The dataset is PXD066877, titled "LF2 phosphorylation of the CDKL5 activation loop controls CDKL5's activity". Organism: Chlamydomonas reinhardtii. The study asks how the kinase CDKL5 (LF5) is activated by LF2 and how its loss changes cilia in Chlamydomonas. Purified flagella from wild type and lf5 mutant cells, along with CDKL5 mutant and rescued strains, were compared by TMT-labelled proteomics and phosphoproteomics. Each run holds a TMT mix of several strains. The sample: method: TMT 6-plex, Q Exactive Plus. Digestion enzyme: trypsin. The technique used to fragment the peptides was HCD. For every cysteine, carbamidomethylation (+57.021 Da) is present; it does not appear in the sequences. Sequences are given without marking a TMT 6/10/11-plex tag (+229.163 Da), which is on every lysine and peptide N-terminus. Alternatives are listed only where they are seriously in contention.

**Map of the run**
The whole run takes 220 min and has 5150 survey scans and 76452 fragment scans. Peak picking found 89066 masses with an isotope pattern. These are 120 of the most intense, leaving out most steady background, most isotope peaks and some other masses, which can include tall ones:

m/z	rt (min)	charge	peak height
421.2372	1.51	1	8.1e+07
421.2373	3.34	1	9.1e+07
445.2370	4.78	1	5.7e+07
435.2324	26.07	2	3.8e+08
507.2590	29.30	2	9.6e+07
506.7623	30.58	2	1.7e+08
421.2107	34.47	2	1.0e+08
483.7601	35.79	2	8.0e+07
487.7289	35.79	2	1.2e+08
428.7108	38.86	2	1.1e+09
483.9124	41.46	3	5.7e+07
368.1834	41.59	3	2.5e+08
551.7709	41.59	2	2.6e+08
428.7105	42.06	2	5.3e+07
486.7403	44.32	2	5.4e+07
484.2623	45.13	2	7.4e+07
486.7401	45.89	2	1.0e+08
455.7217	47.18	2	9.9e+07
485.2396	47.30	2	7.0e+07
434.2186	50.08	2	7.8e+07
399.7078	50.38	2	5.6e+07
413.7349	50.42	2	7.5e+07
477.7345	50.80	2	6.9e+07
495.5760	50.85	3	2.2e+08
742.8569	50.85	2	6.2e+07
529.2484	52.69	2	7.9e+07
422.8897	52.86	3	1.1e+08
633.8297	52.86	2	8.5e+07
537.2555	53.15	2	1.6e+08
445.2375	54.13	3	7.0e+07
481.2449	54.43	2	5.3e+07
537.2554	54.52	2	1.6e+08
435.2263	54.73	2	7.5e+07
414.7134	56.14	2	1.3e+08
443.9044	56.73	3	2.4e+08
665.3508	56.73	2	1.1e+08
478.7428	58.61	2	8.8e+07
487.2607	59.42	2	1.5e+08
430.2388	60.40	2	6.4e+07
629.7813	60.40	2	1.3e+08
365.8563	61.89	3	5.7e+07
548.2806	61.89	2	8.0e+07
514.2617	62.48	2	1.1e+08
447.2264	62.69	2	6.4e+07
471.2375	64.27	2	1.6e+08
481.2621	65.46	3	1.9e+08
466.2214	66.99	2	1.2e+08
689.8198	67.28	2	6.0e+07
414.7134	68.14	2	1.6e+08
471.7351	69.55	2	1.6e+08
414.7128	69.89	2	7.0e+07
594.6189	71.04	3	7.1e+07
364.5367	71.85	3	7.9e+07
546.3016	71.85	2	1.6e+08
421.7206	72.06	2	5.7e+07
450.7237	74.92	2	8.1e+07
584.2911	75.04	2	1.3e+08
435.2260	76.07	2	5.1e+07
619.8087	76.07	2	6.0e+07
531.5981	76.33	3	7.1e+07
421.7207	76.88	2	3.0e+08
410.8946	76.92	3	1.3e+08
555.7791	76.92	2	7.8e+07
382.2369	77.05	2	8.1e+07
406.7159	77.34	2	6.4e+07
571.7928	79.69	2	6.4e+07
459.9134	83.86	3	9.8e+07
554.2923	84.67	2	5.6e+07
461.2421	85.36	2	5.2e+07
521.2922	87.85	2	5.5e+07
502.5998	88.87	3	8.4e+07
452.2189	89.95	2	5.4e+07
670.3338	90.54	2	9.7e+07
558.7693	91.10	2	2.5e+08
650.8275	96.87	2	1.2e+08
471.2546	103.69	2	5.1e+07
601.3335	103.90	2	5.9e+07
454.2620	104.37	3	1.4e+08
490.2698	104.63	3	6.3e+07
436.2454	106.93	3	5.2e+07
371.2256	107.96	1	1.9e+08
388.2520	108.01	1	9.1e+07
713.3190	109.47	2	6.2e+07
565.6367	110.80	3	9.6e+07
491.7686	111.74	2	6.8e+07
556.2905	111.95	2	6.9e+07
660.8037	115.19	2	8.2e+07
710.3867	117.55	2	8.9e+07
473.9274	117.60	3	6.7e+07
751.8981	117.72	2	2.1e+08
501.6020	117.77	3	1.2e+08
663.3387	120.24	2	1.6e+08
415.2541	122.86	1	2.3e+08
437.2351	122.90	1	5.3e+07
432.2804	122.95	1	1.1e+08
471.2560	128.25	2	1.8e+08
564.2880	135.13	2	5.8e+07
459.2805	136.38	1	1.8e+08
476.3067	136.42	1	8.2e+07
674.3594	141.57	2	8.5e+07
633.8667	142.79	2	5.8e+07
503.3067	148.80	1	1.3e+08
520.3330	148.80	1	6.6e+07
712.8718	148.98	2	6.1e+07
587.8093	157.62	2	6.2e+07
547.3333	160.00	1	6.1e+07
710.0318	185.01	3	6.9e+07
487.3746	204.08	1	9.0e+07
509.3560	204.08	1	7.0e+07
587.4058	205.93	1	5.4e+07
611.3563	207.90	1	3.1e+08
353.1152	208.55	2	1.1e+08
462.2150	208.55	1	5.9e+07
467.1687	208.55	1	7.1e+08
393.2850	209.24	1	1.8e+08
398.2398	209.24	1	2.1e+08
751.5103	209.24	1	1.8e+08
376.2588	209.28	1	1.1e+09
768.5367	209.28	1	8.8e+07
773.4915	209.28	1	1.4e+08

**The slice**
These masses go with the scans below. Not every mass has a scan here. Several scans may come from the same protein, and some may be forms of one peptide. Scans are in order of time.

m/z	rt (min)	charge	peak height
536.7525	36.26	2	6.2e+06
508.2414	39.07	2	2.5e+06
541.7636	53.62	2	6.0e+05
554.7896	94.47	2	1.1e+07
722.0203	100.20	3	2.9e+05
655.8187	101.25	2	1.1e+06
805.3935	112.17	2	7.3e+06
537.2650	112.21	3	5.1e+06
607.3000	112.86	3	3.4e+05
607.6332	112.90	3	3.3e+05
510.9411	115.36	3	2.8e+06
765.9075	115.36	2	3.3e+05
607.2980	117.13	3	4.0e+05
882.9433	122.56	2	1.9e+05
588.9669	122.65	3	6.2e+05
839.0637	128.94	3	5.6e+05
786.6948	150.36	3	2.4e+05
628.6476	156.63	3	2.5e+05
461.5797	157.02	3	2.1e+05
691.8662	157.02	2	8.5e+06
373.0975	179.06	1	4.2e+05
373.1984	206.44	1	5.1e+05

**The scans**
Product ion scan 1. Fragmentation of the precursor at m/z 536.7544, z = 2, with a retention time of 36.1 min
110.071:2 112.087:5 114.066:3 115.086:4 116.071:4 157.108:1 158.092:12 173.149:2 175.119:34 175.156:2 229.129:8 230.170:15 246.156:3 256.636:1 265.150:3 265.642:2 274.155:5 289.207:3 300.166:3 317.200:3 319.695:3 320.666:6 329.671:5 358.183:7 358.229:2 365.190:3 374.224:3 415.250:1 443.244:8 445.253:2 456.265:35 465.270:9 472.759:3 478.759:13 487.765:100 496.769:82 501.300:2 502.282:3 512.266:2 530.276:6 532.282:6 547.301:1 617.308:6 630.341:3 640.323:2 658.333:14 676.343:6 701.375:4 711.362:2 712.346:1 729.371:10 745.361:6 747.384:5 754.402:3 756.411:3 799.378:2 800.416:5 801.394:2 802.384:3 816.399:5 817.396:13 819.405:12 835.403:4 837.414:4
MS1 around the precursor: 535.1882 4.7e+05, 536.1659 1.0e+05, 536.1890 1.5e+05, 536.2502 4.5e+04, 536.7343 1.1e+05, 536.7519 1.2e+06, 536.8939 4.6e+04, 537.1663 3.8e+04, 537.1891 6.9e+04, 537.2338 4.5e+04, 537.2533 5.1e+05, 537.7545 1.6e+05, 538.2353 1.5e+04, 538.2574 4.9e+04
Best match: SGS(ph)SQAAR
Match confidence: likely
Runners-up: S(ph)GSSQAAR (unlikely)
Protein: Uncharacterized protein (CHLRE_03g151150v5, A0A2K3DVQ4)
Fragment assignments for the first candidate: 175.119 -> y1; 246.156 -> y2; 445.253 -> y4; 532.282 -> y5; 317.200 -> b1; 374.224 -> b2; 157.108 -> y1-H2O; 158.092 -> y1-NH3; 229.129 -> y2-NH3; 300.166 -> y3-NH3; 329.671 -> y7-H3PO4++; 443.244 -> b3-H3PO4; 530.276 -> b4-H3PO4; 658.333 -> b5-H3PO4; 729.371 -> b6-H3PO4; 800.416 -> b7-H3PO4; 289.207 -> a1; 487.765 -> precursor-H3PO4++; 112.087 -> R-NH3 immonium; 230.170 -> tag ion

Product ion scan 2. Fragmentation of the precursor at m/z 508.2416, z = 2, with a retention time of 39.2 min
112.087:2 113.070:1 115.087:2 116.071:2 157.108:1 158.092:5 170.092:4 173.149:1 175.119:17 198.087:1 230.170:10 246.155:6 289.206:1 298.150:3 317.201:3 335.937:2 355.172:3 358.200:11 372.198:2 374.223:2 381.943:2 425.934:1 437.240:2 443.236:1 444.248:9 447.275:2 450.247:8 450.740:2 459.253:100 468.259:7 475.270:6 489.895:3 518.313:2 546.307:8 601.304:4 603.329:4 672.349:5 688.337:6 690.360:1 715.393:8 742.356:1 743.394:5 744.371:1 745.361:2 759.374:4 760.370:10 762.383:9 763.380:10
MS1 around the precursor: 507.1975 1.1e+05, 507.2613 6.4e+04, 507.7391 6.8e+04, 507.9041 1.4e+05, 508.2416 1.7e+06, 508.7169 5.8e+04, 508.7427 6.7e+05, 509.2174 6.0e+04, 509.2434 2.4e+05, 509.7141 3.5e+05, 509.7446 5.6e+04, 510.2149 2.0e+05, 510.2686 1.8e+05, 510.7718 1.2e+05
Best match: SGTAGS(ph)AR
Match confidence: probable
Protein: Uncharacterized protein (CHLRE_03g151150v5, A0A2K3DVQ4)
Fragment assignments: 175.119 -> y1; 246.155 -> y2; 317.201 -> b1; 374.223 -> b2; 475.270 -> b3; 546.307 -> b4; 603.329 -> b5; 157.108 -> y1-H2O; 158.092 -> y1-NH3; 372.198 -> y4-H3PO4; 443.236 -> y5-H3PO4; 601.304 -> y7-H3PO4; 672.349 -> b6-H3PO4; 743.394 -> b7-H3PO4; 289.206 -> a1; 447.275 -> a3; 518.313 -> a4; 459.253 -> precursor-H3PO4++; 112.087 -> R-NH3 immonium; 230.170 -> tag ion

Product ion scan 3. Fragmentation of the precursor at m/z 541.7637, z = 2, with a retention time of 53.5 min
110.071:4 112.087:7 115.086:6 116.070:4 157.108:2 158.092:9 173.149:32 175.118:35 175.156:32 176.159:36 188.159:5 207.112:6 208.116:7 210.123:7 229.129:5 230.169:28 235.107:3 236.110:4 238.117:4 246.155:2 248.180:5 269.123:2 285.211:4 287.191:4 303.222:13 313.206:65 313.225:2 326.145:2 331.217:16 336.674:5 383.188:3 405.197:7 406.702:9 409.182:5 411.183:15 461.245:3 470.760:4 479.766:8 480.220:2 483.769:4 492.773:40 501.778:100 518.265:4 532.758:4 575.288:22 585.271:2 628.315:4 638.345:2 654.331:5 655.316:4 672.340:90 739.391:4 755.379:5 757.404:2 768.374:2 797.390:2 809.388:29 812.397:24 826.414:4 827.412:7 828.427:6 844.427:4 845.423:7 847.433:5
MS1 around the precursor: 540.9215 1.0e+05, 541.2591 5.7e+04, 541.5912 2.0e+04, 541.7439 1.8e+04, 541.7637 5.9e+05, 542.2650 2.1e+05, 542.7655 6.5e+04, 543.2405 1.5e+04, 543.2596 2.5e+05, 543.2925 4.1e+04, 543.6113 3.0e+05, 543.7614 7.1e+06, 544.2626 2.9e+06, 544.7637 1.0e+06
Best match: T(ph)PGGGGTAR
Match confidence: confident
Protein: Uncharacterized protein (CHLRE_03g151150v5, A0A2K3DVQ4)
Fragment assignments: 175.118 -> y1; 246.155 -> y2; 461.245 -> y5; 518.265 -> y6; 575.288 -> y7; 672.340 -> y8; 336.674 -> y8++; 411.183 -> b1; 157.108 -> y1-H2O; 158.092 -> y1-NH3; 229.129 -> y2-NH3; 654.331 -> y8-H2O; 655.316 -> y8-NH3; 638.345 -> b6-H3PO4; 739.391 -> b7-H3PO4; 383.188 -> a1; 492.773 -> precursor-H3PO4++; 532.758 -> precursor-H2O++; 269.123 -> PGGG internal; 326.145 -> PGGGG internal; 112.087 -> R-NH3 immonium; 230.169 -> tag ion

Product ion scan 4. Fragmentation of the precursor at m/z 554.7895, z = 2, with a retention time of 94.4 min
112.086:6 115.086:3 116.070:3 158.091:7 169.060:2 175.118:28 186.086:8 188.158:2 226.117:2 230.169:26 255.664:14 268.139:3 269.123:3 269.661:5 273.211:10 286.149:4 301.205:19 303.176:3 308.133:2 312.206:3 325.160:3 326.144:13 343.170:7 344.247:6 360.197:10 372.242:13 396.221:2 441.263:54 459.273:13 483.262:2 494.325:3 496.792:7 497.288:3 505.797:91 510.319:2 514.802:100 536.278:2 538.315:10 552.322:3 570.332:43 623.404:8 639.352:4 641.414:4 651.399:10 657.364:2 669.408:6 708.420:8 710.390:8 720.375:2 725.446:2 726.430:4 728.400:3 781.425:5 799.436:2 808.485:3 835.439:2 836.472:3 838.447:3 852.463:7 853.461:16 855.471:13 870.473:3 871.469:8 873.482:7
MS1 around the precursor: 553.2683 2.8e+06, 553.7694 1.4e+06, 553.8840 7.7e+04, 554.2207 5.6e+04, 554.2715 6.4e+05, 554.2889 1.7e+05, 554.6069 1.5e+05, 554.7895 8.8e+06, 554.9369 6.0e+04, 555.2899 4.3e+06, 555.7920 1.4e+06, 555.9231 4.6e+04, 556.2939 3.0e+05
Best match: AAS(ph)PLGQR
Match confidence: confident
Protein: Uncharacterized protein (CHLRE_03g151150v5, A0A2K3DVQ4)
Fragment assignments: 175.118 -> y1; 303.176 -> y2; 360.197 -> y3; 570.332 -> y5; 301.205 -> b1; 372.242 -> b2; 158.091 -> y1-NH3; 286.149 -> y2-NH3; 343.170 -> y3-NH3; 639.352 -> y6-H3PO4; 710.390 -> y7-H3PO4; 441.263 -> b3-H3PO4; 538.315 -> b4-H3PO4; 651.399 -> b5-H3PO4; 708.420 -> b6-H3PO4; 836.472 -> b7-H3PO4; 273.211 -> a1; 344.247 -> a2; 505.797 -> precursor-H3PO4++; 186.086 -> GQ internal; 396.221 -> PLGQ internal; 112.086 -> R-NH3 immonium; 230.169 -> tag ion

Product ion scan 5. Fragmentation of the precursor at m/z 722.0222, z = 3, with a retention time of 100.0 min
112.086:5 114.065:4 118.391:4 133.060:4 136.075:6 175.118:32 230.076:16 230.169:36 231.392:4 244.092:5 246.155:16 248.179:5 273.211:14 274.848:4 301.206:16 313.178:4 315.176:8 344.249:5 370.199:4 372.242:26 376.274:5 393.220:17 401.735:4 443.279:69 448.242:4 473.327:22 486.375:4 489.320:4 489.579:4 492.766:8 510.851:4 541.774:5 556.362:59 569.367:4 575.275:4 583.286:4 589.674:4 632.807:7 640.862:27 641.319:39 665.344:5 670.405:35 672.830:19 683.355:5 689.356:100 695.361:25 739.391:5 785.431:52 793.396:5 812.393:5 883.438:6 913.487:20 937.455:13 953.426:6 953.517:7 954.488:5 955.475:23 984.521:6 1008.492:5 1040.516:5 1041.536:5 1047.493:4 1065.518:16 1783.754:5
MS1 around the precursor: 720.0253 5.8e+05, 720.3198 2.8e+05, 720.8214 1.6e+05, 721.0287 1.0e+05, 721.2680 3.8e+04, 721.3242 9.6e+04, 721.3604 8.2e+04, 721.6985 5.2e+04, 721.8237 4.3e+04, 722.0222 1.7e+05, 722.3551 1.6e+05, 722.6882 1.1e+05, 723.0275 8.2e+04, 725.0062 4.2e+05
Best match: AAALNDQAGAGSAGGGPRS(ph)AR
Match confidence: confident
Protein: Uncharacterized protein (CHLRE_03g151150v5, A0A2K3DVQ4)
Fragment assignments: 175.118 -> y1; 246.155 -> y2; 301.206 -> b1; 372.242 -> b2; 443.279 -> b3; 556.362 -> b4; 670.405 -> b5; 785.431 -> b6; 913.487 -> b7; 984.521 -> b8; 1041.536 -> b9; 315.176 -> y3-H3PO4; 313.178 -> y6-H3PO4++; 739.391 -> y8-H3PO4; 370.199 -> y8-H3PO4++; 954.488 -> y11-H3PO4; 541.774 -> y13-H3PO4++; 641.319 -> y15-H3PO4++; 812.393 -> y18-H3PO4++; 883.438 -> y20-H3PO4++; 273.211 -> a1; 344.249 -> a2; 689.356 -> precursor-H3PO4+++; 230.076 -> ND internal; 244.092 -> DQ internal; 112.086 -> R-NH3 immonium; 230.169 -> tag ion

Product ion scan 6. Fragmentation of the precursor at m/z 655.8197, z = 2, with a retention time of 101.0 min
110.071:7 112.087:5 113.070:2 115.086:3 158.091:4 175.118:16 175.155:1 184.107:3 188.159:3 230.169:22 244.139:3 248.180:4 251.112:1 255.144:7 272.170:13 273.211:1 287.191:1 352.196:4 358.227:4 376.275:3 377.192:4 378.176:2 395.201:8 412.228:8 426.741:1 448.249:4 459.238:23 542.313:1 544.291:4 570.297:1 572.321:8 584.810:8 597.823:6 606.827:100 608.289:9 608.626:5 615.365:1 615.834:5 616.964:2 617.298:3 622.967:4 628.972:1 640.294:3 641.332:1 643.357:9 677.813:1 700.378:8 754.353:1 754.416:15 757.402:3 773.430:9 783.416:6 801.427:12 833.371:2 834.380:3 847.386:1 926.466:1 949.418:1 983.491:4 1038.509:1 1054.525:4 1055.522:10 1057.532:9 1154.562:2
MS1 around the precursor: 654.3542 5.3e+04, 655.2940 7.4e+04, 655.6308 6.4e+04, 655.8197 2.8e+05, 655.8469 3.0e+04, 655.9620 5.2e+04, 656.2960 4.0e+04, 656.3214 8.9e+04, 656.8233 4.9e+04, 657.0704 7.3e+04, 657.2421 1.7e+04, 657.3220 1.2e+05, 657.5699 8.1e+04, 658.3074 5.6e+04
Best match: GGDLAGTPAS(ph)R
Match confidence: probable
Protein: Uncharacterized protein (CHLRE_03g151150v5, A0A2K3DVQ4)
Fragment assignments: 175.118 -> y1; 287.191 -> b1; 459.238 -> b3; 572.321 -> b4; 643.357 -> b5; 700.378 -> b6; 801.427 -> b7; 158.091 -> y1-NH3; 244.139 -> y2-H3PO4; 412.228 -> y4-H3PO4; 570.297 -> y6-H3PO4; 641.332 -> y7-H3PO4; 754.416 -> y8-H3PO4; 834.380 -> y8-H2O; 926.466 -> y10-H3PO4; 783.416 -> b7-H2O; 615.365 -> a5; 773.430 -> a7; 606.827 -> precursor-H3PO4++; 112.087 -> R-NH3 immonium; 230.169 -> tag ion

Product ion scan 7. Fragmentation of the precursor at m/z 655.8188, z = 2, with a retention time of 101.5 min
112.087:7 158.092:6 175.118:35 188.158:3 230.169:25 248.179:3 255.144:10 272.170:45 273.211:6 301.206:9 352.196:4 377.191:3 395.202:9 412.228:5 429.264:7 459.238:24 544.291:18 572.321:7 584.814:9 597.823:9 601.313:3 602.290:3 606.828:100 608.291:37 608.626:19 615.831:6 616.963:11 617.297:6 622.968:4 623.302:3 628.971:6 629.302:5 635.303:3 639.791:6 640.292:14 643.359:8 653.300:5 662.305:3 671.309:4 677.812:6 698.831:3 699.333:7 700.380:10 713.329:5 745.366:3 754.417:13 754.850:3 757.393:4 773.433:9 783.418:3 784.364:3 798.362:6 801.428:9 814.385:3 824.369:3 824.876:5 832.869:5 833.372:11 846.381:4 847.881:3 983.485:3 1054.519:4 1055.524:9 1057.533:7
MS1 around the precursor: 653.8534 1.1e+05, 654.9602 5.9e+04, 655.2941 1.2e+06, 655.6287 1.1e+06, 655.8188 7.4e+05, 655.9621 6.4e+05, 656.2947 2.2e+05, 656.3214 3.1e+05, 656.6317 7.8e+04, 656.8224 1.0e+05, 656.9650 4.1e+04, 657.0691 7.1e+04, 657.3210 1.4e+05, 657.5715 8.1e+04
The same precursor as scan 6. Recurring here: scan 6's b3, b4, b5, b6, b7 and y1.
Best match: GGDLAGTPAS(ph)R
Match confidence: probable
Runners-up: GGDLAGT(ph)PASR (unlikely)
Protein: Uncharacterized protein (CHLRE_03g151150v5, A0A2K3DVQ4)
Fragment assignments for the first candidate: 175.118 -> y1; 459.238 -> b3; 572.321 -> b4; 643.359 -> b5; 700.380 -> b6; 801.428 -> b7; 158.092 -> y1-NH3; 412.228 -> y4-H3PO4; 754.417 -> y8-H3PO4; 783.418 -> b7-H2O; 773.433 -> a7; 606.828 -> precursor-H3PO4++; 112.087 -> R-NH3 immonium; 230.169 -> tag ion

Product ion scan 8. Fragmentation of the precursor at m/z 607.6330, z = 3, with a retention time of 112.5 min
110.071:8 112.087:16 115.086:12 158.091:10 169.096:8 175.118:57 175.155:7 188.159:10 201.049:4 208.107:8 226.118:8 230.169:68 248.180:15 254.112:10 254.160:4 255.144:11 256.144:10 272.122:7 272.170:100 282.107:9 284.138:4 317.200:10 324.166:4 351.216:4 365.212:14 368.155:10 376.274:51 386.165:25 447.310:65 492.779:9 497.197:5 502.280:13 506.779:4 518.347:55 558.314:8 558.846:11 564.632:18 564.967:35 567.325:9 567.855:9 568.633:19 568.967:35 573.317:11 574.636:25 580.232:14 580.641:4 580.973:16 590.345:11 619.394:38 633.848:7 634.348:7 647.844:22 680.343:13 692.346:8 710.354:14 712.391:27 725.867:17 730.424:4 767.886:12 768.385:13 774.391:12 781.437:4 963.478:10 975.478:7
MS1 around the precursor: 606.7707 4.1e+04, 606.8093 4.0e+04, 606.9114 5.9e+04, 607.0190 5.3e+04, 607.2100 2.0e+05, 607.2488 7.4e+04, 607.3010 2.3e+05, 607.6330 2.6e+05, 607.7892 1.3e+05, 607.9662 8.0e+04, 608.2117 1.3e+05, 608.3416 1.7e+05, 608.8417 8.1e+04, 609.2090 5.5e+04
Best match: SAGGARPWPAGGSS(ph)PR via the M+1 peak
Match confidence: probable
Protein: Uncharacterized protein (CHLRE_03g151150v5, A0A2K3DVQ4)
Fragment assignments: 175.118 -> y1; 272.170 -> y2; 317.200 -> b1; 502.280 -> b4; 573.317 -> b5; 365.212 -> b6++; 506.779 -> b8++; 647.844 -> b12++; 158.091 -> y1-NH3; 254.160 -> y2-H2O; 255.144 -> y2-NH3; 710.354 -> y8-H3PO4; 712.391 -> b6-NH3; 725.867 -> b14-H3PO4++; 774.391 -> b15-H3PO4++; 574.636 -> precursor-H3PO4+++; 226.118 -> PAG internal; 112.087 -> R-NH3 immonium; 230.169 -> tag ion

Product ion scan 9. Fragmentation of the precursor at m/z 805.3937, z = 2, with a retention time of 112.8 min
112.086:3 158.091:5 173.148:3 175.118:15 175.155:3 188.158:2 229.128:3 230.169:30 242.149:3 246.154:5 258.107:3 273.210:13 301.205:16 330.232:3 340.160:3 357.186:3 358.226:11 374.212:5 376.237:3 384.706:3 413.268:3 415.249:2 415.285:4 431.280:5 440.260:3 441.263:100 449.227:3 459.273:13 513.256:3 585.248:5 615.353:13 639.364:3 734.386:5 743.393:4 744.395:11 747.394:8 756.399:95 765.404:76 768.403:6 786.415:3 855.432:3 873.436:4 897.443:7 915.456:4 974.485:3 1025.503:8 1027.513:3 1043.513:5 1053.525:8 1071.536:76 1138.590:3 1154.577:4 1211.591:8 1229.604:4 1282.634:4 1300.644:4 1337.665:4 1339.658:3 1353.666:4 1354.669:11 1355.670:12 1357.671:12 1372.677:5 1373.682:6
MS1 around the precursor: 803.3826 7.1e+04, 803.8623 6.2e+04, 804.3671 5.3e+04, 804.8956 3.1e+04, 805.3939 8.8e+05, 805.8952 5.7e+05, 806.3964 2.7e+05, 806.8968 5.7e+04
Best match: AGT(ph)PTEEQIQAR
Match confidence: confident
Protein: Uncharacterized protein (CHLRE_03g151150v5, A0A2K3DVQ4)
Fragment assignments: 175.118 -> y1; 246.154 -> y2; 374.212 -> y3; 615.353 -> y5; 744.395 -> y6; 873.436 -> y7; 974.485 -> y8; 1071.536 -> y9; 301.205 -> b1; 358.226 -> b2; 158.091 -> y1-NH3; 229.128 -> y2-NH3; 357.186 -> y3-NH3; 855.432 -> y7-H2O; 1053.525 -> y9-H2O; 1154.577 -> y10-H3PO4; 1211.591 -> y11-H3PO4; 441.263 -> b3-H3PO4; 639.364 -> b5-H3PO4; 768.403 -> b6-H3PO4; 897.443 -> b7-H3PO4; 1025.503 -> b8-H3PO4; 1138.590 -> b9-H3PO4; 273.210 -> a1; 330.232 -> a2; 756.399 -> precursor-H3PO4++; 242.149 -> QI internal; 258.107 -> EQ internal; 585.248 -> PTEEQ internal; 112.086 -> R-NH3 immonium; 230.169 -> tag ion

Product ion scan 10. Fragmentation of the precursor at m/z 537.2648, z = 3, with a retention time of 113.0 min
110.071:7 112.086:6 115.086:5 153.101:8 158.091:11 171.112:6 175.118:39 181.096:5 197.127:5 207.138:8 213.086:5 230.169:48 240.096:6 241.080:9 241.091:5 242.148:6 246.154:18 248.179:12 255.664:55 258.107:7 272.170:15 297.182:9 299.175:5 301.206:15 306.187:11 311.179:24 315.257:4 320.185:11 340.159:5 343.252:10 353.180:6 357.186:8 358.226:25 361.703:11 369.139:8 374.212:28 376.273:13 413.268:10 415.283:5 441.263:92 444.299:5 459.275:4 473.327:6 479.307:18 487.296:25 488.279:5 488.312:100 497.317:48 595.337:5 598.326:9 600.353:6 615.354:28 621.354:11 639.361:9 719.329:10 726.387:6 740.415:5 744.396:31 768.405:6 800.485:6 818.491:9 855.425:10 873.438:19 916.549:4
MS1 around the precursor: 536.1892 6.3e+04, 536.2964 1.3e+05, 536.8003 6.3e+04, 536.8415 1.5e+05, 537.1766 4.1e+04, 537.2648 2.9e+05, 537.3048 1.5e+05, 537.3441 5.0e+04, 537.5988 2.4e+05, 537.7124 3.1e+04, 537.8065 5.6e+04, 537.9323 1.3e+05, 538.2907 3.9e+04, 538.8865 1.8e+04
Same neutral mass as scan 9, in a different charge state and at about the same time. The peaks in common include scan 9's b1, b2, y1, y2, y3, y5, y6 and y7.
Best match: AGT(ph)PTEEQIQAR
Match confidence: probable
Runners-up: AGTPT(ph)EEQIQAR (unlikely)
Protein: Uncharacterized protein (CHLRE_03g151150v5, A0A2K3DVQ4)
Fragment assignments for the first candidate: 175.118 -> y1; 246.154 -> y2; 374.212 -> y3; 487.296 -> y4; 615.354 -> y5; 744.396 -> y6; 873.438 -> y7; 301.206 -> b1; 358.226 -> b2; 158.091 -> y1-NH3; 357.186 -> y3-NH3; 598.326 -> y5-NH3; 726.387 -> y6-H2O; 855.425 -> y7-H2O; 441.263 -> b3-H3PO4; 639.361 -> b5-H3PO4; 719.329 -> b5-H2O; 768.405 -> b6-H3PO4; 240.096 -> EQ-H2O internal; 242.148 -> QI internal; 258.107 -> EQ internal; 112.086 -> R-NH3 immonium; 230.169 -> tag ion

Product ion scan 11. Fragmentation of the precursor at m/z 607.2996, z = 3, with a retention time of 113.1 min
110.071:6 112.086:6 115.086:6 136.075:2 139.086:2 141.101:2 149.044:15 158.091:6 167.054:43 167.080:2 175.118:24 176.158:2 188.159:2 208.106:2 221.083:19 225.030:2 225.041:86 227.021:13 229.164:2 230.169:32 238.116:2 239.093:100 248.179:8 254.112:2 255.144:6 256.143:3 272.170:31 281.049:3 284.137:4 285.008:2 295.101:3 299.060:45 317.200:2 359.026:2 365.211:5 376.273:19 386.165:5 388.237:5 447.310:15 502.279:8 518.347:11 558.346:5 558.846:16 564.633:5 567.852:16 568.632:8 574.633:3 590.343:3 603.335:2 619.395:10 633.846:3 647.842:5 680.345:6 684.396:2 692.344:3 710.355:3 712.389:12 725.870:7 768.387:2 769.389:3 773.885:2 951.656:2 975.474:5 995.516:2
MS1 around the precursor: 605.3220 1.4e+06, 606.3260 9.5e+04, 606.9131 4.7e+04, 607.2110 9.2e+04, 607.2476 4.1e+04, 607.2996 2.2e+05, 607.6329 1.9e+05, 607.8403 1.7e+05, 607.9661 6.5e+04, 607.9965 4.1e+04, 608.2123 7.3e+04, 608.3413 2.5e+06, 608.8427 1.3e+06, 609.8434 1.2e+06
Best match: SAGGARPWPAGGSS(ph)PR
Match confidence: probable
Runners-up: SAGGARPWPAGGS(ph)SPR (unlikely)
Protein: Uncharacterized protein (CHLRE_03g151150v5, A0A2K3DVQ4)
Fragment assignments for the first candidate: 175.118 -> y1; 272.170 -> y2; 317.200 -> b1; 388.237 -> b2; 502.279 -> b4; 365.211 -> b6++; 647.842 -> b12++; 158.091 -> y1-NH3; 255.144 -> y2-NH3; 710.355 -> y8-H3PO4; 712.389 -> b6-NH3; 995.516 -> b8-NH3; 725.870 -> b14-H3PO4++; 574.633 -> precursor-H3PO4+++; 112.086 -> R-NH3 immonium; 230.169 -> tag ion

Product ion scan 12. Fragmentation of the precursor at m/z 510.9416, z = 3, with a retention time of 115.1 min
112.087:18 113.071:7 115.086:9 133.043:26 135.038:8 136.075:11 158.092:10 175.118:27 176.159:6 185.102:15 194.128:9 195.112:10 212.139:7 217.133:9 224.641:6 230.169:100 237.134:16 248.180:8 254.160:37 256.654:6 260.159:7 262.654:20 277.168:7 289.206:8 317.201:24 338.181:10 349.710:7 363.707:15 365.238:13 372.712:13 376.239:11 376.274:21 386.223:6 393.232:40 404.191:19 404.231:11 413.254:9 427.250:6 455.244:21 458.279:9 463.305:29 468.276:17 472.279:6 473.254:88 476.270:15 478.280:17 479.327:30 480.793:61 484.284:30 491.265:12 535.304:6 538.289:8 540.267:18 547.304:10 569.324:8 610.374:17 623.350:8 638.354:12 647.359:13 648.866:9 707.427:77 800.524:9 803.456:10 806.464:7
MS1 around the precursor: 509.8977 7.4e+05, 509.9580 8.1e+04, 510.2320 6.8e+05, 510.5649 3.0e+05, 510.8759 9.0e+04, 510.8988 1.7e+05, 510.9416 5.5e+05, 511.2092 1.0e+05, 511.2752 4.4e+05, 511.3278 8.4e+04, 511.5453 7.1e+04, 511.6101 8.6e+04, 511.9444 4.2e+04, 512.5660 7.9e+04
Best match: SSS(ph)PRPFSK
Match confidence: confident
Protein: Uncharacterized protein (CHLRE_03g151150v5, A0A2K3DVQ4)
Fragment assignments: 376.274 -> y1; 463.305 -> y2; 610.374 -> y3; 707.427 -> y4; 480.793 -> y6++; 317.201 -> b1; 404.231 -> b2; 472.279 -> y6-NH3++; 386.223 -> b2-H2O; 473.254 -> b3-H3PO4; 363.707 -> b5-H3PO4++; 289.206 -> a1; 376.239 -> a2; 478.280 -> precursor-H3PO4+++; 112.087 -> R-NH3 immonium; 230.169 -> tag ion

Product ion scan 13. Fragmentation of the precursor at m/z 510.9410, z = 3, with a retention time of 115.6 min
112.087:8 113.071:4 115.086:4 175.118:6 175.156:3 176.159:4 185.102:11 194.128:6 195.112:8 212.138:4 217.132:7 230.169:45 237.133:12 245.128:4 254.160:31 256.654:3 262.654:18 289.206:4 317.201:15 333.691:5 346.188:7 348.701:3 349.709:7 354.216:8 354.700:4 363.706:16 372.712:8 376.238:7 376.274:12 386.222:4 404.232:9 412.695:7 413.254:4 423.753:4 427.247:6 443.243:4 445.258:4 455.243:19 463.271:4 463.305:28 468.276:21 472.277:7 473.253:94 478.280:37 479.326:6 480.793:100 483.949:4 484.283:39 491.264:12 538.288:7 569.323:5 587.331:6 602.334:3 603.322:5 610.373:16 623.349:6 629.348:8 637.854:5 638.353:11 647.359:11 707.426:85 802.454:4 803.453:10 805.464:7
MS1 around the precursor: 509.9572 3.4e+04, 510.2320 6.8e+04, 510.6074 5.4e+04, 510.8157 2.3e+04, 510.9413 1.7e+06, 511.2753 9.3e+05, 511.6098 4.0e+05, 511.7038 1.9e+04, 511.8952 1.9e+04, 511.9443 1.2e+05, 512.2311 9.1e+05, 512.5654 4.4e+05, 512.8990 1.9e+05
The same precursor as scan 12. Recurring here: that scan's b1, b2, y1, y2, y3, y4 and y6++.
Best match: SSS(ph)PRPFSK
Match confidence: confident
Protein: Uncharacterized protein (CHLRE_03g151150v5, A0A2K3DVQ4)
Fragment assignments: 376.274 -> y1; 463.305 -> y2; 610.373 -> y3; 707.426 -> y4; 354.216 -> y4++; 480.793 -> y6++; 317.201 -> b1; 404.232 -> b2; 412.695 -> b5++; 423.753 -> y5-NH3++; 472.277 -> y6-NH3++; 386.222 -> b2-H2O; 473.253 -> b3-H3PO4; 363.706 -> b5-H3PO4++; 289.206 -> a1; 376.238 -> a2; 478.280 -> precursor-H3PO4+++; 217.132 -> PF-CO internal; 245.128 -> PF internal; 254.160 -> PR internal; 112.087 -> R-NH3 immonium; 230.169 -> tag ion

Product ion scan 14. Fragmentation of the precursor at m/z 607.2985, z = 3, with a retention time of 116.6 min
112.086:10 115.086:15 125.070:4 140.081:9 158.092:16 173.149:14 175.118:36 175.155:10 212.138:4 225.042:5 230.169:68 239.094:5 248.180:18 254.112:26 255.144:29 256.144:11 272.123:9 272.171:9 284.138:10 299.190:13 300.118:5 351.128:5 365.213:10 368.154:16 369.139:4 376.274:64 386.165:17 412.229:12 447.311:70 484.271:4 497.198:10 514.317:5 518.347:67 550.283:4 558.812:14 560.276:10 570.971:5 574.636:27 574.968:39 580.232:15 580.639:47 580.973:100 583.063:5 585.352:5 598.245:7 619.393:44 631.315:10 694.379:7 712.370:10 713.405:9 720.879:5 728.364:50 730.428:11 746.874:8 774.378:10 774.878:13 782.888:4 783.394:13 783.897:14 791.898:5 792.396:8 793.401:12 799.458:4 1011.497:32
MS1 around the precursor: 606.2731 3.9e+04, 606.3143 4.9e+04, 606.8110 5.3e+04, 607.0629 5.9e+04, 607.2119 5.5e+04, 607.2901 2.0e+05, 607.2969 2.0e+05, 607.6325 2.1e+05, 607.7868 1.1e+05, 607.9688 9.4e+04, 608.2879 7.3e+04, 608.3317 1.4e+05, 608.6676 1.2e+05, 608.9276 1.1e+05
Best match: S(ph)AGGARPWPAGGSSPR
Match confidence: confident
Protein: Uncharacterized protein (CHLRE_03g151150v5, A0A2K3DVQ4)
Fragment assignments: 175.118 -> y1; 272.171 -> y2; 560.276 -> y6; 631.315 -> y7; 728.364 -> y8; 1011.497 -> y10; 158.092 -> y1-NH3; 255.144 -> y2-NH3; 484.271 -> b4-H3PO4; 574.636 -> precursor-H3PO4+++; 254.112 -> SSP-H2O internal; 272.123 -> SSP internal; 112.086 -> R-NH3 immonium; 230.169 -> tag ion; 574.968 -> precursor-H3PO4+++ isotope

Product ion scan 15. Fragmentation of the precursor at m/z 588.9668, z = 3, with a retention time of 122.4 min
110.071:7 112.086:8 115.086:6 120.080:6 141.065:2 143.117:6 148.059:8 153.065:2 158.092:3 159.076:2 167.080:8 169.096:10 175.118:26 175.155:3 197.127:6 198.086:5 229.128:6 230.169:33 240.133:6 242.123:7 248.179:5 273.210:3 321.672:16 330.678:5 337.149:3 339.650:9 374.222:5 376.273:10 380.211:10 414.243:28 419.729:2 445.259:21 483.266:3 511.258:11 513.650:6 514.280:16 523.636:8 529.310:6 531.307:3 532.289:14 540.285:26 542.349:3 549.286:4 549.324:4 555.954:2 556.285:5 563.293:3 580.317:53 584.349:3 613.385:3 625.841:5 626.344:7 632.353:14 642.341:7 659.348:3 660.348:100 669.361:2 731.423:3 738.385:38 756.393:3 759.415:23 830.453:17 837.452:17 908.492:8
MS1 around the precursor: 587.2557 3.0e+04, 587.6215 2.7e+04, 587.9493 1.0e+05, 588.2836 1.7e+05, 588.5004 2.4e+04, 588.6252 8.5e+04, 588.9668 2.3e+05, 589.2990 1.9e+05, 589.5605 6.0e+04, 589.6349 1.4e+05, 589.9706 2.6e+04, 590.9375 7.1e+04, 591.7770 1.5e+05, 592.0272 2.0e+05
Best match: GSASQVAVSAPS(ph)PAAR
Match confidence: confident
Protein: Uncharacterized protein (CHLRE_03g151150v5, A0A2K3DVQ4)
Fragment assignments: 175.118 -> y1; 414.243 -> y4; 339.650 -> y6++; 374.222 -> b2; 445.259 -> b3; 532.289 -> b4; 660.348 -> b5; 759.415 -> b6; 830.453 -> b7; 158.092 -> y1-NH3; 229.128 -> y2-NH3; 483.266 -> y5-H3PO4; 580.317 -> y6-H3PO4; 738.385 -> y8-H3PO4; 837.452 -> y9-H3PO4; 908.492 -> y10-H3PO4; 514.280 -> b4-H2O; 642.341 -> b5-H2O; 632.353 -> a5; 731.423 -> a6; 141.065 -> SA-H2O internal; 159.076 -> SA internal; 169.096 -> AP internal; 240.133 -> PAA internal; 112.086 -> R-NH3 immonium; 230.169 -> tag ion

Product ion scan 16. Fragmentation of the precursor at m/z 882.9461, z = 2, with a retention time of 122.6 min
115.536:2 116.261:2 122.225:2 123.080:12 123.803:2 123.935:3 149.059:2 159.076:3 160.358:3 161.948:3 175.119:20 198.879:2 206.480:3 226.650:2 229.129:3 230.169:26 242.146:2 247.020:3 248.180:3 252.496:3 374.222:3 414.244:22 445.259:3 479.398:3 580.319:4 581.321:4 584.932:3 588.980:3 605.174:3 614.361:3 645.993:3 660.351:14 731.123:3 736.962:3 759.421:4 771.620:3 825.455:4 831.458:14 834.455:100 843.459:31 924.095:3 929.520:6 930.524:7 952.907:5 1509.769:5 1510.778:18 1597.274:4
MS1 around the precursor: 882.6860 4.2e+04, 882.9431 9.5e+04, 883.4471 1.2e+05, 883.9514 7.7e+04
Same neutral mass as scan 15, at another charge and at about the same time. The peaks in common include scan 15's b2, b3, b5, b6, y1 and y4.
Best match: GSASQVAVSAPS(ph)PAAR
Match confidence: probable
Runners-up: GSASQVAVS(ph)APSPAAR (unlikely)
Protein: Uncharacterized protein (CHLRE_03g151150v5, A0A2K3DVQ4)
Fragment assignments for the first candidate: 175.119 -> y1; 414.244 -> y4; 374.222 -> b2; 445.259 -> b3; 660.351 -> b5; 759.421 -> b6; 929.520 -> b8; 229.129 -> y2-NH3; 580.319 -> y6-H3PO4; 230.169 -> tag ion; 930.524 -> b8 isotope

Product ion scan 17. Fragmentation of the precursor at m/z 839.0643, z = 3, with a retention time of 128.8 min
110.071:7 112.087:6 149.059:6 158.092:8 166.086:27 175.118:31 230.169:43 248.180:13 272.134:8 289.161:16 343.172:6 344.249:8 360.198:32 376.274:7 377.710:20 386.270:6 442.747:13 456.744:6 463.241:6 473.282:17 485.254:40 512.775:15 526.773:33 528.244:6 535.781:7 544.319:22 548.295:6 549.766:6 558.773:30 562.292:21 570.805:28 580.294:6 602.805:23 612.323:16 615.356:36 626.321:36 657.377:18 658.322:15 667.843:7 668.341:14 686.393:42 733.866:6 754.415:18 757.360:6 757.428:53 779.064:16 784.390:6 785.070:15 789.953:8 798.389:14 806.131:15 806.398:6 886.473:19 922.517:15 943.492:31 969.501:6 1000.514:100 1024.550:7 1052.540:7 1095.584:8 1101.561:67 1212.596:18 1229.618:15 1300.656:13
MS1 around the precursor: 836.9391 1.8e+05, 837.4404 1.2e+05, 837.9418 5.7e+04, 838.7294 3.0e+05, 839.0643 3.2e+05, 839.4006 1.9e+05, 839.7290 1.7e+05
Best match: RAGGGGS(ph)GTGM(ox)AQTGGEAAAALAGGR via the M+1 peak
Match confidence: probable
Protein: Uncharacterized protein (CHLRE_03g151150v5, A0A2K3DVQ4)
Fragment assignments: 175.118 -> y1; 289.161 -> y3; 360.198 -> y4; 473.282 -> y5; 544.319 -> y6; 615.356 -> y7; 686.393 -> y8; 757.428 -> y9; 886.473 -> y10; 943.492 -> y11; 1000.514 -> y12; 1101.561 -> y13; 1229.618 -> y14; 1300.656 -> y15; 386.270 -> b1; 158.092 -> y1-NH3; 272.134 -> y3-NH3; 343.172 -> y4-NH3; 463.241 -> y11-H2O++; 1212.596 -> y14-NH3; 754.415 -> b7-H3PO4; 377.710 -> b7-H3PO4++; 456.744 -> b9-H3PO4++; 969.501 -> b10-H3PO4; 485.254 -> b10-H3PO4++; 558.773 -> b11-H3PO4++; 658.322 -> b13-H3PO4++; 112.087 -> R-NH3 immonium; 230.169 -> tag ion

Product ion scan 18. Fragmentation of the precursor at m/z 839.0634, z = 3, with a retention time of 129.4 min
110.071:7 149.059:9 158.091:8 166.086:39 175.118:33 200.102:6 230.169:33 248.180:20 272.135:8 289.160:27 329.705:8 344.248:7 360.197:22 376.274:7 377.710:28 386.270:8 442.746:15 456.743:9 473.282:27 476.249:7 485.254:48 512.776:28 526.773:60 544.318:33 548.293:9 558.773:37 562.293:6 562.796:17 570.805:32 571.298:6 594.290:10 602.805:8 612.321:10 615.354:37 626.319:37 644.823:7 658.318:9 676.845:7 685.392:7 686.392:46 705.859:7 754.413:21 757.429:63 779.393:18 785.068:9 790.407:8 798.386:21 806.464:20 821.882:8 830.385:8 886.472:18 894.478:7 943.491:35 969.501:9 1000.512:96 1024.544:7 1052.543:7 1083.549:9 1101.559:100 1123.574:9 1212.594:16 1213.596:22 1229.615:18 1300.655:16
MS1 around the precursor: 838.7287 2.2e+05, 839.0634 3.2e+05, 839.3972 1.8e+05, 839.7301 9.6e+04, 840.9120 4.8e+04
Best match: RAGGGGS(ph)GTGM(ox)AQTGGEAAAALAGGR via the M+1 peak
Match confidence: probable
Protein: Uncharacterized protein (CHLRE_03g151150v5, A0A2K3DVQ4)
Fragment assignments: 175.118 -> y1; 289.160 -> y3; 360.197 -> y4; 473.282 -> y5; 544.318 -> y6; 615.354 -> y7; 686.392 -> y8; 757.429 -> y9; 886.472 -> y10; 943.491 -> y11; 1000.512 -> y12; 1101.559 -> y13; 1229.615 -> y14; 1300.655 -> y15; 386.270 -> b1; 685.392 -> b6; 158.091 -> y1-NH3; 272.135 -> y3-NH3; 1083.549 -> y13-H2O; 1212.594 -> y14-NH3; 754.413 -> b7-H3PO4; 377.710 -> b7-H3PO4++; 456.743 -> b9-H3PO4++; 969.501 -> b10-H3PO4; 485.254 -> b10-H3PO4++; 558.773 -> b11-H3PO4++; 594.290 -> b12-H3PO4++; 658.318 -> b13-H3PO4++; 830.385 -> b17-H3PO4++; 200.102 -> AQ internal; 230.169 -> tag ion; 1213.596 -> y14-NH3 isotope

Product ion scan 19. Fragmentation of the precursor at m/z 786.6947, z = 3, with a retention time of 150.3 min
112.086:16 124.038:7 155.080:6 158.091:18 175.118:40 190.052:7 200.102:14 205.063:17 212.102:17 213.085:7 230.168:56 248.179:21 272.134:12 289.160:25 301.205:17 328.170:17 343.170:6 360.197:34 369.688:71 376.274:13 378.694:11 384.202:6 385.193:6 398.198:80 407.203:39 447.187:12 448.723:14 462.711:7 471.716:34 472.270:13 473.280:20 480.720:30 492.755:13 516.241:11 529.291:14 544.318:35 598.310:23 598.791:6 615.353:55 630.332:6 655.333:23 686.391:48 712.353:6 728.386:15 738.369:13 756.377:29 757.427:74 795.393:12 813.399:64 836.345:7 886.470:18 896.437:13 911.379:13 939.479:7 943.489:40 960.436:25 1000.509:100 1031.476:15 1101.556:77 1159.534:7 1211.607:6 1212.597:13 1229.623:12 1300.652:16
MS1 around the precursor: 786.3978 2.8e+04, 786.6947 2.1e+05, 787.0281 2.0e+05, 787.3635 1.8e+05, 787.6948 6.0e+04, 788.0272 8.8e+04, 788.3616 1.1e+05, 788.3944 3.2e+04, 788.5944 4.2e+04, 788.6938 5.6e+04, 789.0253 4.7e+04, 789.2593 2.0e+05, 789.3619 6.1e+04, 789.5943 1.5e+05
Best match: AGGGGS(ph)GTGM(ox)AQTGGEAAAALAGGR
Match confidence: confident
Protein: Uncharacterized protein (CHLRE_03g151150v5, A0A2K3DVQ4)
Fragment assignments: 175.118 -> y1; 289.160 -> y3; 360.197 -> y4; 473.280 -> y5; 544.318 -> y6; 615.353 -> y7; 686.391 -> y8; 757.427 -> y9; 886.470 -> y10; 943.489 -> y11; 1000.509 -> y12; 1101.556 -> y13; 1229.623 -> y14; 1300.652 -> y15; 301.205 -> b1; 472.270 -> b4; 529.291 -> b5; 911.379 -> b9; 158.091 -> y1-NH3; 272.134 -> y3-NH3; 343.170 -> y4-NH3; 1211.607 -> y14-H2O; 1212.597 -> y14-NH3; 598.310 -> b6-H3PO4; 655.333 -> b7-H3PO4; 756.377 -> b8-H3PO4; 836.345 -> b8-H2O; 813.399 -> b9-H3PO4; 960.436 -> b10-H3PO4; 1031.476 -> b11-H3PO4; 1159.534 -> b12-H3PO4; 200.102 -> AQ internal; 205.063 -> GM(ox) internal; 112.086 -> R-NH3 immonium; 230.168 -> tag ion

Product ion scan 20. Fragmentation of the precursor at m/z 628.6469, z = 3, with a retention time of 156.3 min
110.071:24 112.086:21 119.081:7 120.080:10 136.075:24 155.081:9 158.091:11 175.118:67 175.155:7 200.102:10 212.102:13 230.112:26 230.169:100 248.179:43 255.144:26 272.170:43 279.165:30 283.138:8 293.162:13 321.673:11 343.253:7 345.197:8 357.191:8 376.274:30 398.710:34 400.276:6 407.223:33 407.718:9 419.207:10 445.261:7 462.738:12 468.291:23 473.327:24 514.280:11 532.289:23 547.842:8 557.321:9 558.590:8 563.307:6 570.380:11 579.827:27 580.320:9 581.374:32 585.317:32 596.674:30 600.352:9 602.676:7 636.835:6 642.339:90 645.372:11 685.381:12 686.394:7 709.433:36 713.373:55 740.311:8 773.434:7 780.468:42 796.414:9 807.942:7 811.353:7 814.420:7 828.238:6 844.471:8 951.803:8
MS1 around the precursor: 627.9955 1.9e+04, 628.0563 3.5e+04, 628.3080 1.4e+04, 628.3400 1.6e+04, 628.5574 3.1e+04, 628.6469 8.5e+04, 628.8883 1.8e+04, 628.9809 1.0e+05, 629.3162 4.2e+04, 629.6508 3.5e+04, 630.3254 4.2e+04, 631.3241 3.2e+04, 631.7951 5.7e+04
Best match: GSAS(ph)AGATQAQLLM(ox)PR
Match confidence: probable
Protein: Uncharacterized protein (CHLRE_03g151150v5, A0A2K3DVQ4)
Fragment assignments: 175.118 -> y1; 272.170 -> y2; 419.207 -> y3; 532.289 -> y4; 645.372 -> y5; 773.434 -> y6; 844.471 -> y7; 636.835 -> y12++; 445.261 -> b3; 740.311 -> b6; 811.353 -> b7; 158.091 -> y1-NH3; 255.144 -> y2-NH3; 468.291 -> y4-CH4SO; 581.374 -> y5-CH4SO; 709.433 -> y6-CH4SO; 780.468 -> y7-CH4SO; 514.280 -> b4-H3PO4; 585.317 -> b5-H3PO4; 642.339 -> b6-H3PO4; 713.373 -> b7-H3PO4; 814.420 -> b8-H3PO4; 200.102 -> AGA internal; 212.102 -> GAT-H2O internal; 230.112 -> GAT internal; 112.086 -> R-NH3 immonium; 230.169 -> tag ion

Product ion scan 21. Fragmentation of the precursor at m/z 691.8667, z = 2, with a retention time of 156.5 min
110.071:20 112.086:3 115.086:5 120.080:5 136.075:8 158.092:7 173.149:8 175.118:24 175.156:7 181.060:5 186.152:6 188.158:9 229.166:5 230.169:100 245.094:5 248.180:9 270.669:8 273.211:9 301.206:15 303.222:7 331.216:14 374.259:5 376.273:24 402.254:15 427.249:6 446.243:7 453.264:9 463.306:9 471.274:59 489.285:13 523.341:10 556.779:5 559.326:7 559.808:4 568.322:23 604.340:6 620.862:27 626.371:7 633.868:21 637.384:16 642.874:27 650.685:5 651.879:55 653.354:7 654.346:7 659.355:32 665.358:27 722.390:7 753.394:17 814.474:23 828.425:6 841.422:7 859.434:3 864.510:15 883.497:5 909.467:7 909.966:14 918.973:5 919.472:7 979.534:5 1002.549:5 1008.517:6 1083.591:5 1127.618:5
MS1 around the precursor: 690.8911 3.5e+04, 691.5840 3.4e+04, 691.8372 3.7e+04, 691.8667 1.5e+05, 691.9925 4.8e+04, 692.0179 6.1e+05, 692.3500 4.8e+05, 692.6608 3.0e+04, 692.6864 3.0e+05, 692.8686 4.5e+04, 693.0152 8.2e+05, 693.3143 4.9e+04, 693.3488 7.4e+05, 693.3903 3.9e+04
Best match: ATS(ph)PISSLAAR
Match confidence: confident
Protein: Uncharacterized protein (CHLRE_03g151150v5, A0A2K3DVQ4)
Fragment assignments: 175.118 -> y1; 604.340 -> y6; 814.474 -> y8; 301.206 -> b1; 402.254 -> b2; 158.092 -> y1-NH3; 883.497 -> y9-H3PO4; 471.274 -> b3-H3PO4; 568.322 -> b4-H3PO4; 273.211 -> a1; 374.259 -> a2; 642.874 -> precursor-H3PO4++; 112.086 -> R-NH3 immonium; 230.169 -> tag ion

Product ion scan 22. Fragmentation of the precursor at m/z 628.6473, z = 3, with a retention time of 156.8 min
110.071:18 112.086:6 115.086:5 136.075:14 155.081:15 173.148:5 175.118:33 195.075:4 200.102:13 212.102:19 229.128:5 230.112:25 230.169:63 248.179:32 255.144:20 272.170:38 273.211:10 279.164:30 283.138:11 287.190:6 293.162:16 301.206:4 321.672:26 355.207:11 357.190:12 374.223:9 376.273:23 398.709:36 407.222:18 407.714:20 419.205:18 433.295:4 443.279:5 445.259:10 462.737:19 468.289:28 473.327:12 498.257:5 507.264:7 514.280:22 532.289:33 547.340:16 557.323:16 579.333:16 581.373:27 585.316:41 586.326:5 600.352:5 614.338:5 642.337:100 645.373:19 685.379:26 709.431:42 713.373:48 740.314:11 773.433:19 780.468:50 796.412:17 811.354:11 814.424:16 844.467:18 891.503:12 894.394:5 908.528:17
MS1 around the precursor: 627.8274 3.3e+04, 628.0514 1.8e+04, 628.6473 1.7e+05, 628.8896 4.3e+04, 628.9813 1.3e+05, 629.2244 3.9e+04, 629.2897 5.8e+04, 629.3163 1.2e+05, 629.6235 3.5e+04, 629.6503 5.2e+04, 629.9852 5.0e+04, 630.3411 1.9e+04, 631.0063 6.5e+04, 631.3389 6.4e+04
The same precursor as scan 20. Recurring here: that scan's b7, y1, y2, y3, y4, y5, y6 and y7.
Best match: GSAS(ph)AGATQAQLLM(ox)PR
Match confidence: confident
Protein: Uncharacterized protein (CHLRE_03g151150v5, A0A2K3DVQ4)
Fragment assignments: 175.118 -> y1; 272.170 -> y2; 419.205 -> y3; 532.289 -> y4; 645.373 -> y5; 773.433 -> y6; 844.467 -> y7; 287.190 -> b1; 374.223 -> b2; 445.259 -> b3; 740.314 -> b6; 811.354 -> b7; 255.144 -> y2-NH3; 355.207 -> y3-CH4SO; 468.289 -> y4-CH4SO; 581.373 -> y5-CH4SO; 709.431 -> y6-CH4SO; 780.468 -> y7-CH4SO; 908.528 -> y8-CH4SO; 514.280 -> b4-H3PO4; 585.316 -> b5-H3PO4; 642.337 -> b6-H3PO4; 713.373 -> b7-H3PO4; 814.424 -> b8-H3PO4; 894.394 -> b8-H2O; 200.102 -> AGA internal; 212.102 -> GAT-H2O internal; 230.112 -> GAT internal; 112.086 -> R-NH3 immonium; 230.169 -> tag ion

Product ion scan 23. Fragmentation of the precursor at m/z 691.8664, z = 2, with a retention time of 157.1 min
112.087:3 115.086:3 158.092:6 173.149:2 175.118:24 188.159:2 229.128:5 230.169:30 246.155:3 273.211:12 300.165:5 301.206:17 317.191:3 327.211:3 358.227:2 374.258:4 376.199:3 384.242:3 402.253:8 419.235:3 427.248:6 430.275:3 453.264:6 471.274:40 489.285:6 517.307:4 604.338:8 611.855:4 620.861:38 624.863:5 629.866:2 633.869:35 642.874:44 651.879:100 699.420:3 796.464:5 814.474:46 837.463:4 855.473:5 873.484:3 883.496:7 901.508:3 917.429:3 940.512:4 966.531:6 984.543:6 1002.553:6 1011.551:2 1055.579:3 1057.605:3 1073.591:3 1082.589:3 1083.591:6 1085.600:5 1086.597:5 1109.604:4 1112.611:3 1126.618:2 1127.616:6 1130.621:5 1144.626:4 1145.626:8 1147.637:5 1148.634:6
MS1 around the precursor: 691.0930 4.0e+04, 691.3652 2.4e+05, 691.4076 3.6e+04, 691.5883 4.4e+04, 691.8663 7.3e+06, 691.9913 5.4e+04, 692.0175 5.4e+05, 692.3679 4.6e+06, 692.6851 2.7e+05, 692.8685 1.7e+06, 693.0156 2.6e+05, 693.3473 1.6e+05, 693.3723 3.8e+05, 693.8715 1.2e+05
Same precursor as scan 21. Shared peaks include scan 21's b1, b2, y1, y6 and y8.
Best match: ATS(ph)PISSLAAR
Match confidence: probable
Protein: Uncharacterized protein (CHLRE_03g151150v5, A0A2K3DVQ4)
Fragment assignments: 175.118 -> y1; 246.155 -> y2; 317.191 -> y3; 430.275 -> y4; 517.307 -> y5; 604.338 -> y6; 814.474 -> y8; 301.206 -> b1; 402.253 -> b2; 158.092 -> y1-NH3; 229.128 -> y2-NH3; 300.165 -> y3-NH3; 796.464 -> y8-H2O; 883.496 -> y9-H3PO4; 984.543 -> y10-H3PO4; 384.242 -> b2-H2O; 471.274 -> b3-H3PO4; 855.473 -> b7-H3PO4; 273.211 -> a1; 374.258 -> a2; 642.874 -> precursor-H3PO4++; 112.087 -> R-NH3 immonium; 230.169 -> tag ion

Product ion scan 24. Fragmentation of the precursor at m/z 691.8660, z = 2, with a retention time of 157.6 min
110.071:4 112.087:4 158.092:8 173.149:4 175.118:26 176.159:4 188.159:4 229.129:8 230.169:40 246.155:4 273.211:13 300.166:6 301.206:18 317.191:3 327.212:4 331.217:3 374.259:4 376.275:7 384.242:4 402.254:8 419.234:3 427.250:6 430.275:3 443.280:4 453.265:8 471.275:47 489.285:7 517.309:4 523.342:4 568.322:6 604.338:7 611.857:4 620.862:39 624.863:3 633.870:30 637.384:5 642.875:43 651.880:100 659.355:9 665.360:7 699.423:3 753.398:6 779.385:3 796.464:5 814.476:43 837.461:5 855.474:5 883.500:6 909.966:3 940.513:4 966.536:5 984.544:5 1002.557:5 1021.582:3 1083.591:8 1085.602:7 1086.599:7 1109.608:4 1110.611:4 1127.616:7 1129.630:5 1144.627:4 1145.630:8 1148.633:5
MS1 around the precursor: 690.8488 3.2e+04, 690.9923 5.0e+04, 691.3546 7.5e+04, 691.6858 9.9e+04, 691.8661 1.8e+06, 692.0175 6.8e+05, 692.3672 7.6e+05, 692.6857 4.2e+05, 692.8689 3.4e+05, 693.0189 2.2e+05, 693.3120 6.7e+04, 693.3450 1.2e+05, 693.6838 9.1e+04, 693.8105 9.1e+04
Same precursor as scan 23. The peaks in common include scan 23's b2, y1, y2, y3, y4, y5, y6 and y8.
Best match: ATS(ph)PISSLAAR
Match confidence: confident
Protein: Uncharacterized protein (CHLRE_03g151150v5, A0A2K3DVQ4)
Fragment assignments: 175.118 -> y1; 246.155 -> y2; 317.191 -> y3; 430.275 -> y4; 517.309 -> y5; 604.338 -> y6; 814.476 -> y8; 301.206 -> b1; 402.254 -> b2; 779.385 -> b5; 158.092 -> y1-NH3; 229.129 -> y2-NH3; 300.166 -> y3-NH3; 796.464 -> y8-H2O; 883.500 -> y9-H3PO4; 984.544 -> y10-H3PO4; 384.242 -> b2-H2O; 471.275 -> b3-H3PO4; 568.322 -> b4-H3PO4; 855.474 -> b7-H3PO4; 273.211 -> a1; 374.259 -> a2; 642.875 -> precursor-H3PO4++; 112.087 -> R-NH3 immonium; 230.169 -> tag ion

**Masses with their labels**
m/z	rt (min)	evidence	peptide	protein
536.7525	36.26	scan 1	SGS(ph)SQAAR (site uncertain)	Uncharacterized protein (A0A2K3DVQ4)
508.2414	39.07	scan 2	SGTAGS(ph)AR	Uncharacterized protein (A0A2K3DVQ4)
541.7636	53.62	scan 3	T(ph)PGGGGTAR	Uncharacterized protein (A0A2K3DVQ4)
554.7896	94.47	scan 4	AAS(ph)PLGQR	Uncharacterized protein (A0A2K3DVQ4)
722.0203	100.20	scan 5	AAALNDQAGAGSAGGGPRS(ph)AR	Uncharacterized protein (A0A2K3DVQ4)
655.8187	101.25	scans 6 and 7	GGDLAGTPAS(ph)R	Uncharacterized protein (A0A2K3DVQ4)
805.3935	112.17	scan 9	AGT(ph)PTEEQIQAR	Uncharacterized protein (A0A2K3DVQ4)
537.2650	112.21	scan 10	AGT(ph)PTEEQIQAR (site uncertain)	Uncharacterized protein (A0A2K3DVQ4)
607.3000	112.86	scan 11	SAGGARPWPAGGSS(ph)PR (site uncertain)	Uncharacterized protein (A0A2K3DVQ4)
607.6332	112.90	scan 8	SAGGARPWPAGGSS(ph)PR via the M+1 peak	Uncharacterized protein (A0A2K3DVQ4)
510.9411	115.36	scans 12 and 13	SSS(ph)PRPFSK	Uncharacterized protein (A0A2K3DVQ4)
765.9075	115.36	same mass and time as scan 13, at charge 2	SSS(ph)PRPFSK	Uncharacterized protein (A0A2K3DVQ4)
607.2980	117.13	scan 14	S(ph)AGGARPWPAGGSSPR	Uncharacterized protein (A0A2K3DVQ4)
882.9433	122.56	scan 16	GSASQVAVSAPS(ph)PAAR (site uncertain)	Uncharacterized protein (A0A2K3DVQ4)
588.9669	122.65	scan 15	GSASQVAVSAPS(ph)PAAR	Uncharacterized protein (A0A2K3DVQ4)
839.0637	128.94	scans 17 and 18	RAGGGGS(ph)GTGM(ox)AQTGGEAAAALAGGR via the M+1 peak	Uncharacterized protein (A0A2K3DVQ4)
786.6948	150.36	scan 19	AGGGGS(ph)GTGM(ox)AQTGGEAAAALAGGR	Uncharacterized protein (A0A2K3DVQ4)
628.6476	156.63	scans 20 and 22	GSAS(ph)AGATQAQLLM(ox)PR	Uncharacterized protein (A0A2K3DVQ4)
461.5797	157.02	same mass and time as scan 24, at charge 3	ATS(ph)PISSLAAR	Uncharacterized protein (A0A2K3DVQ4)
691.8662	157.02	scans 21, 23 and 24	ATS(ph)PISSLAAR	Uncharacterized protein (A0A2K3DVQ4)
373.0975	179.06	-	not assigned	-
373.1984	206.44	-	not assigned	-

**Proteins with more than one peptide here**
- Scans 1, 2, 3, 4, 5, 6, 7, 8, 9, 10, 11, 12, 13, 14, 15, 16, 17, 18, 19, 20, 21, 22, 23 and 24: 14 peptides of Uncharacterized protein (CHLRE_03g151150v5, A0A2K3DVQ4). These scans cover residues 122-149, 201-226, 262-273, 327-363, 410-433, 822-832, 886-893, 920-928 and 1042-1057 of its 1595 residues.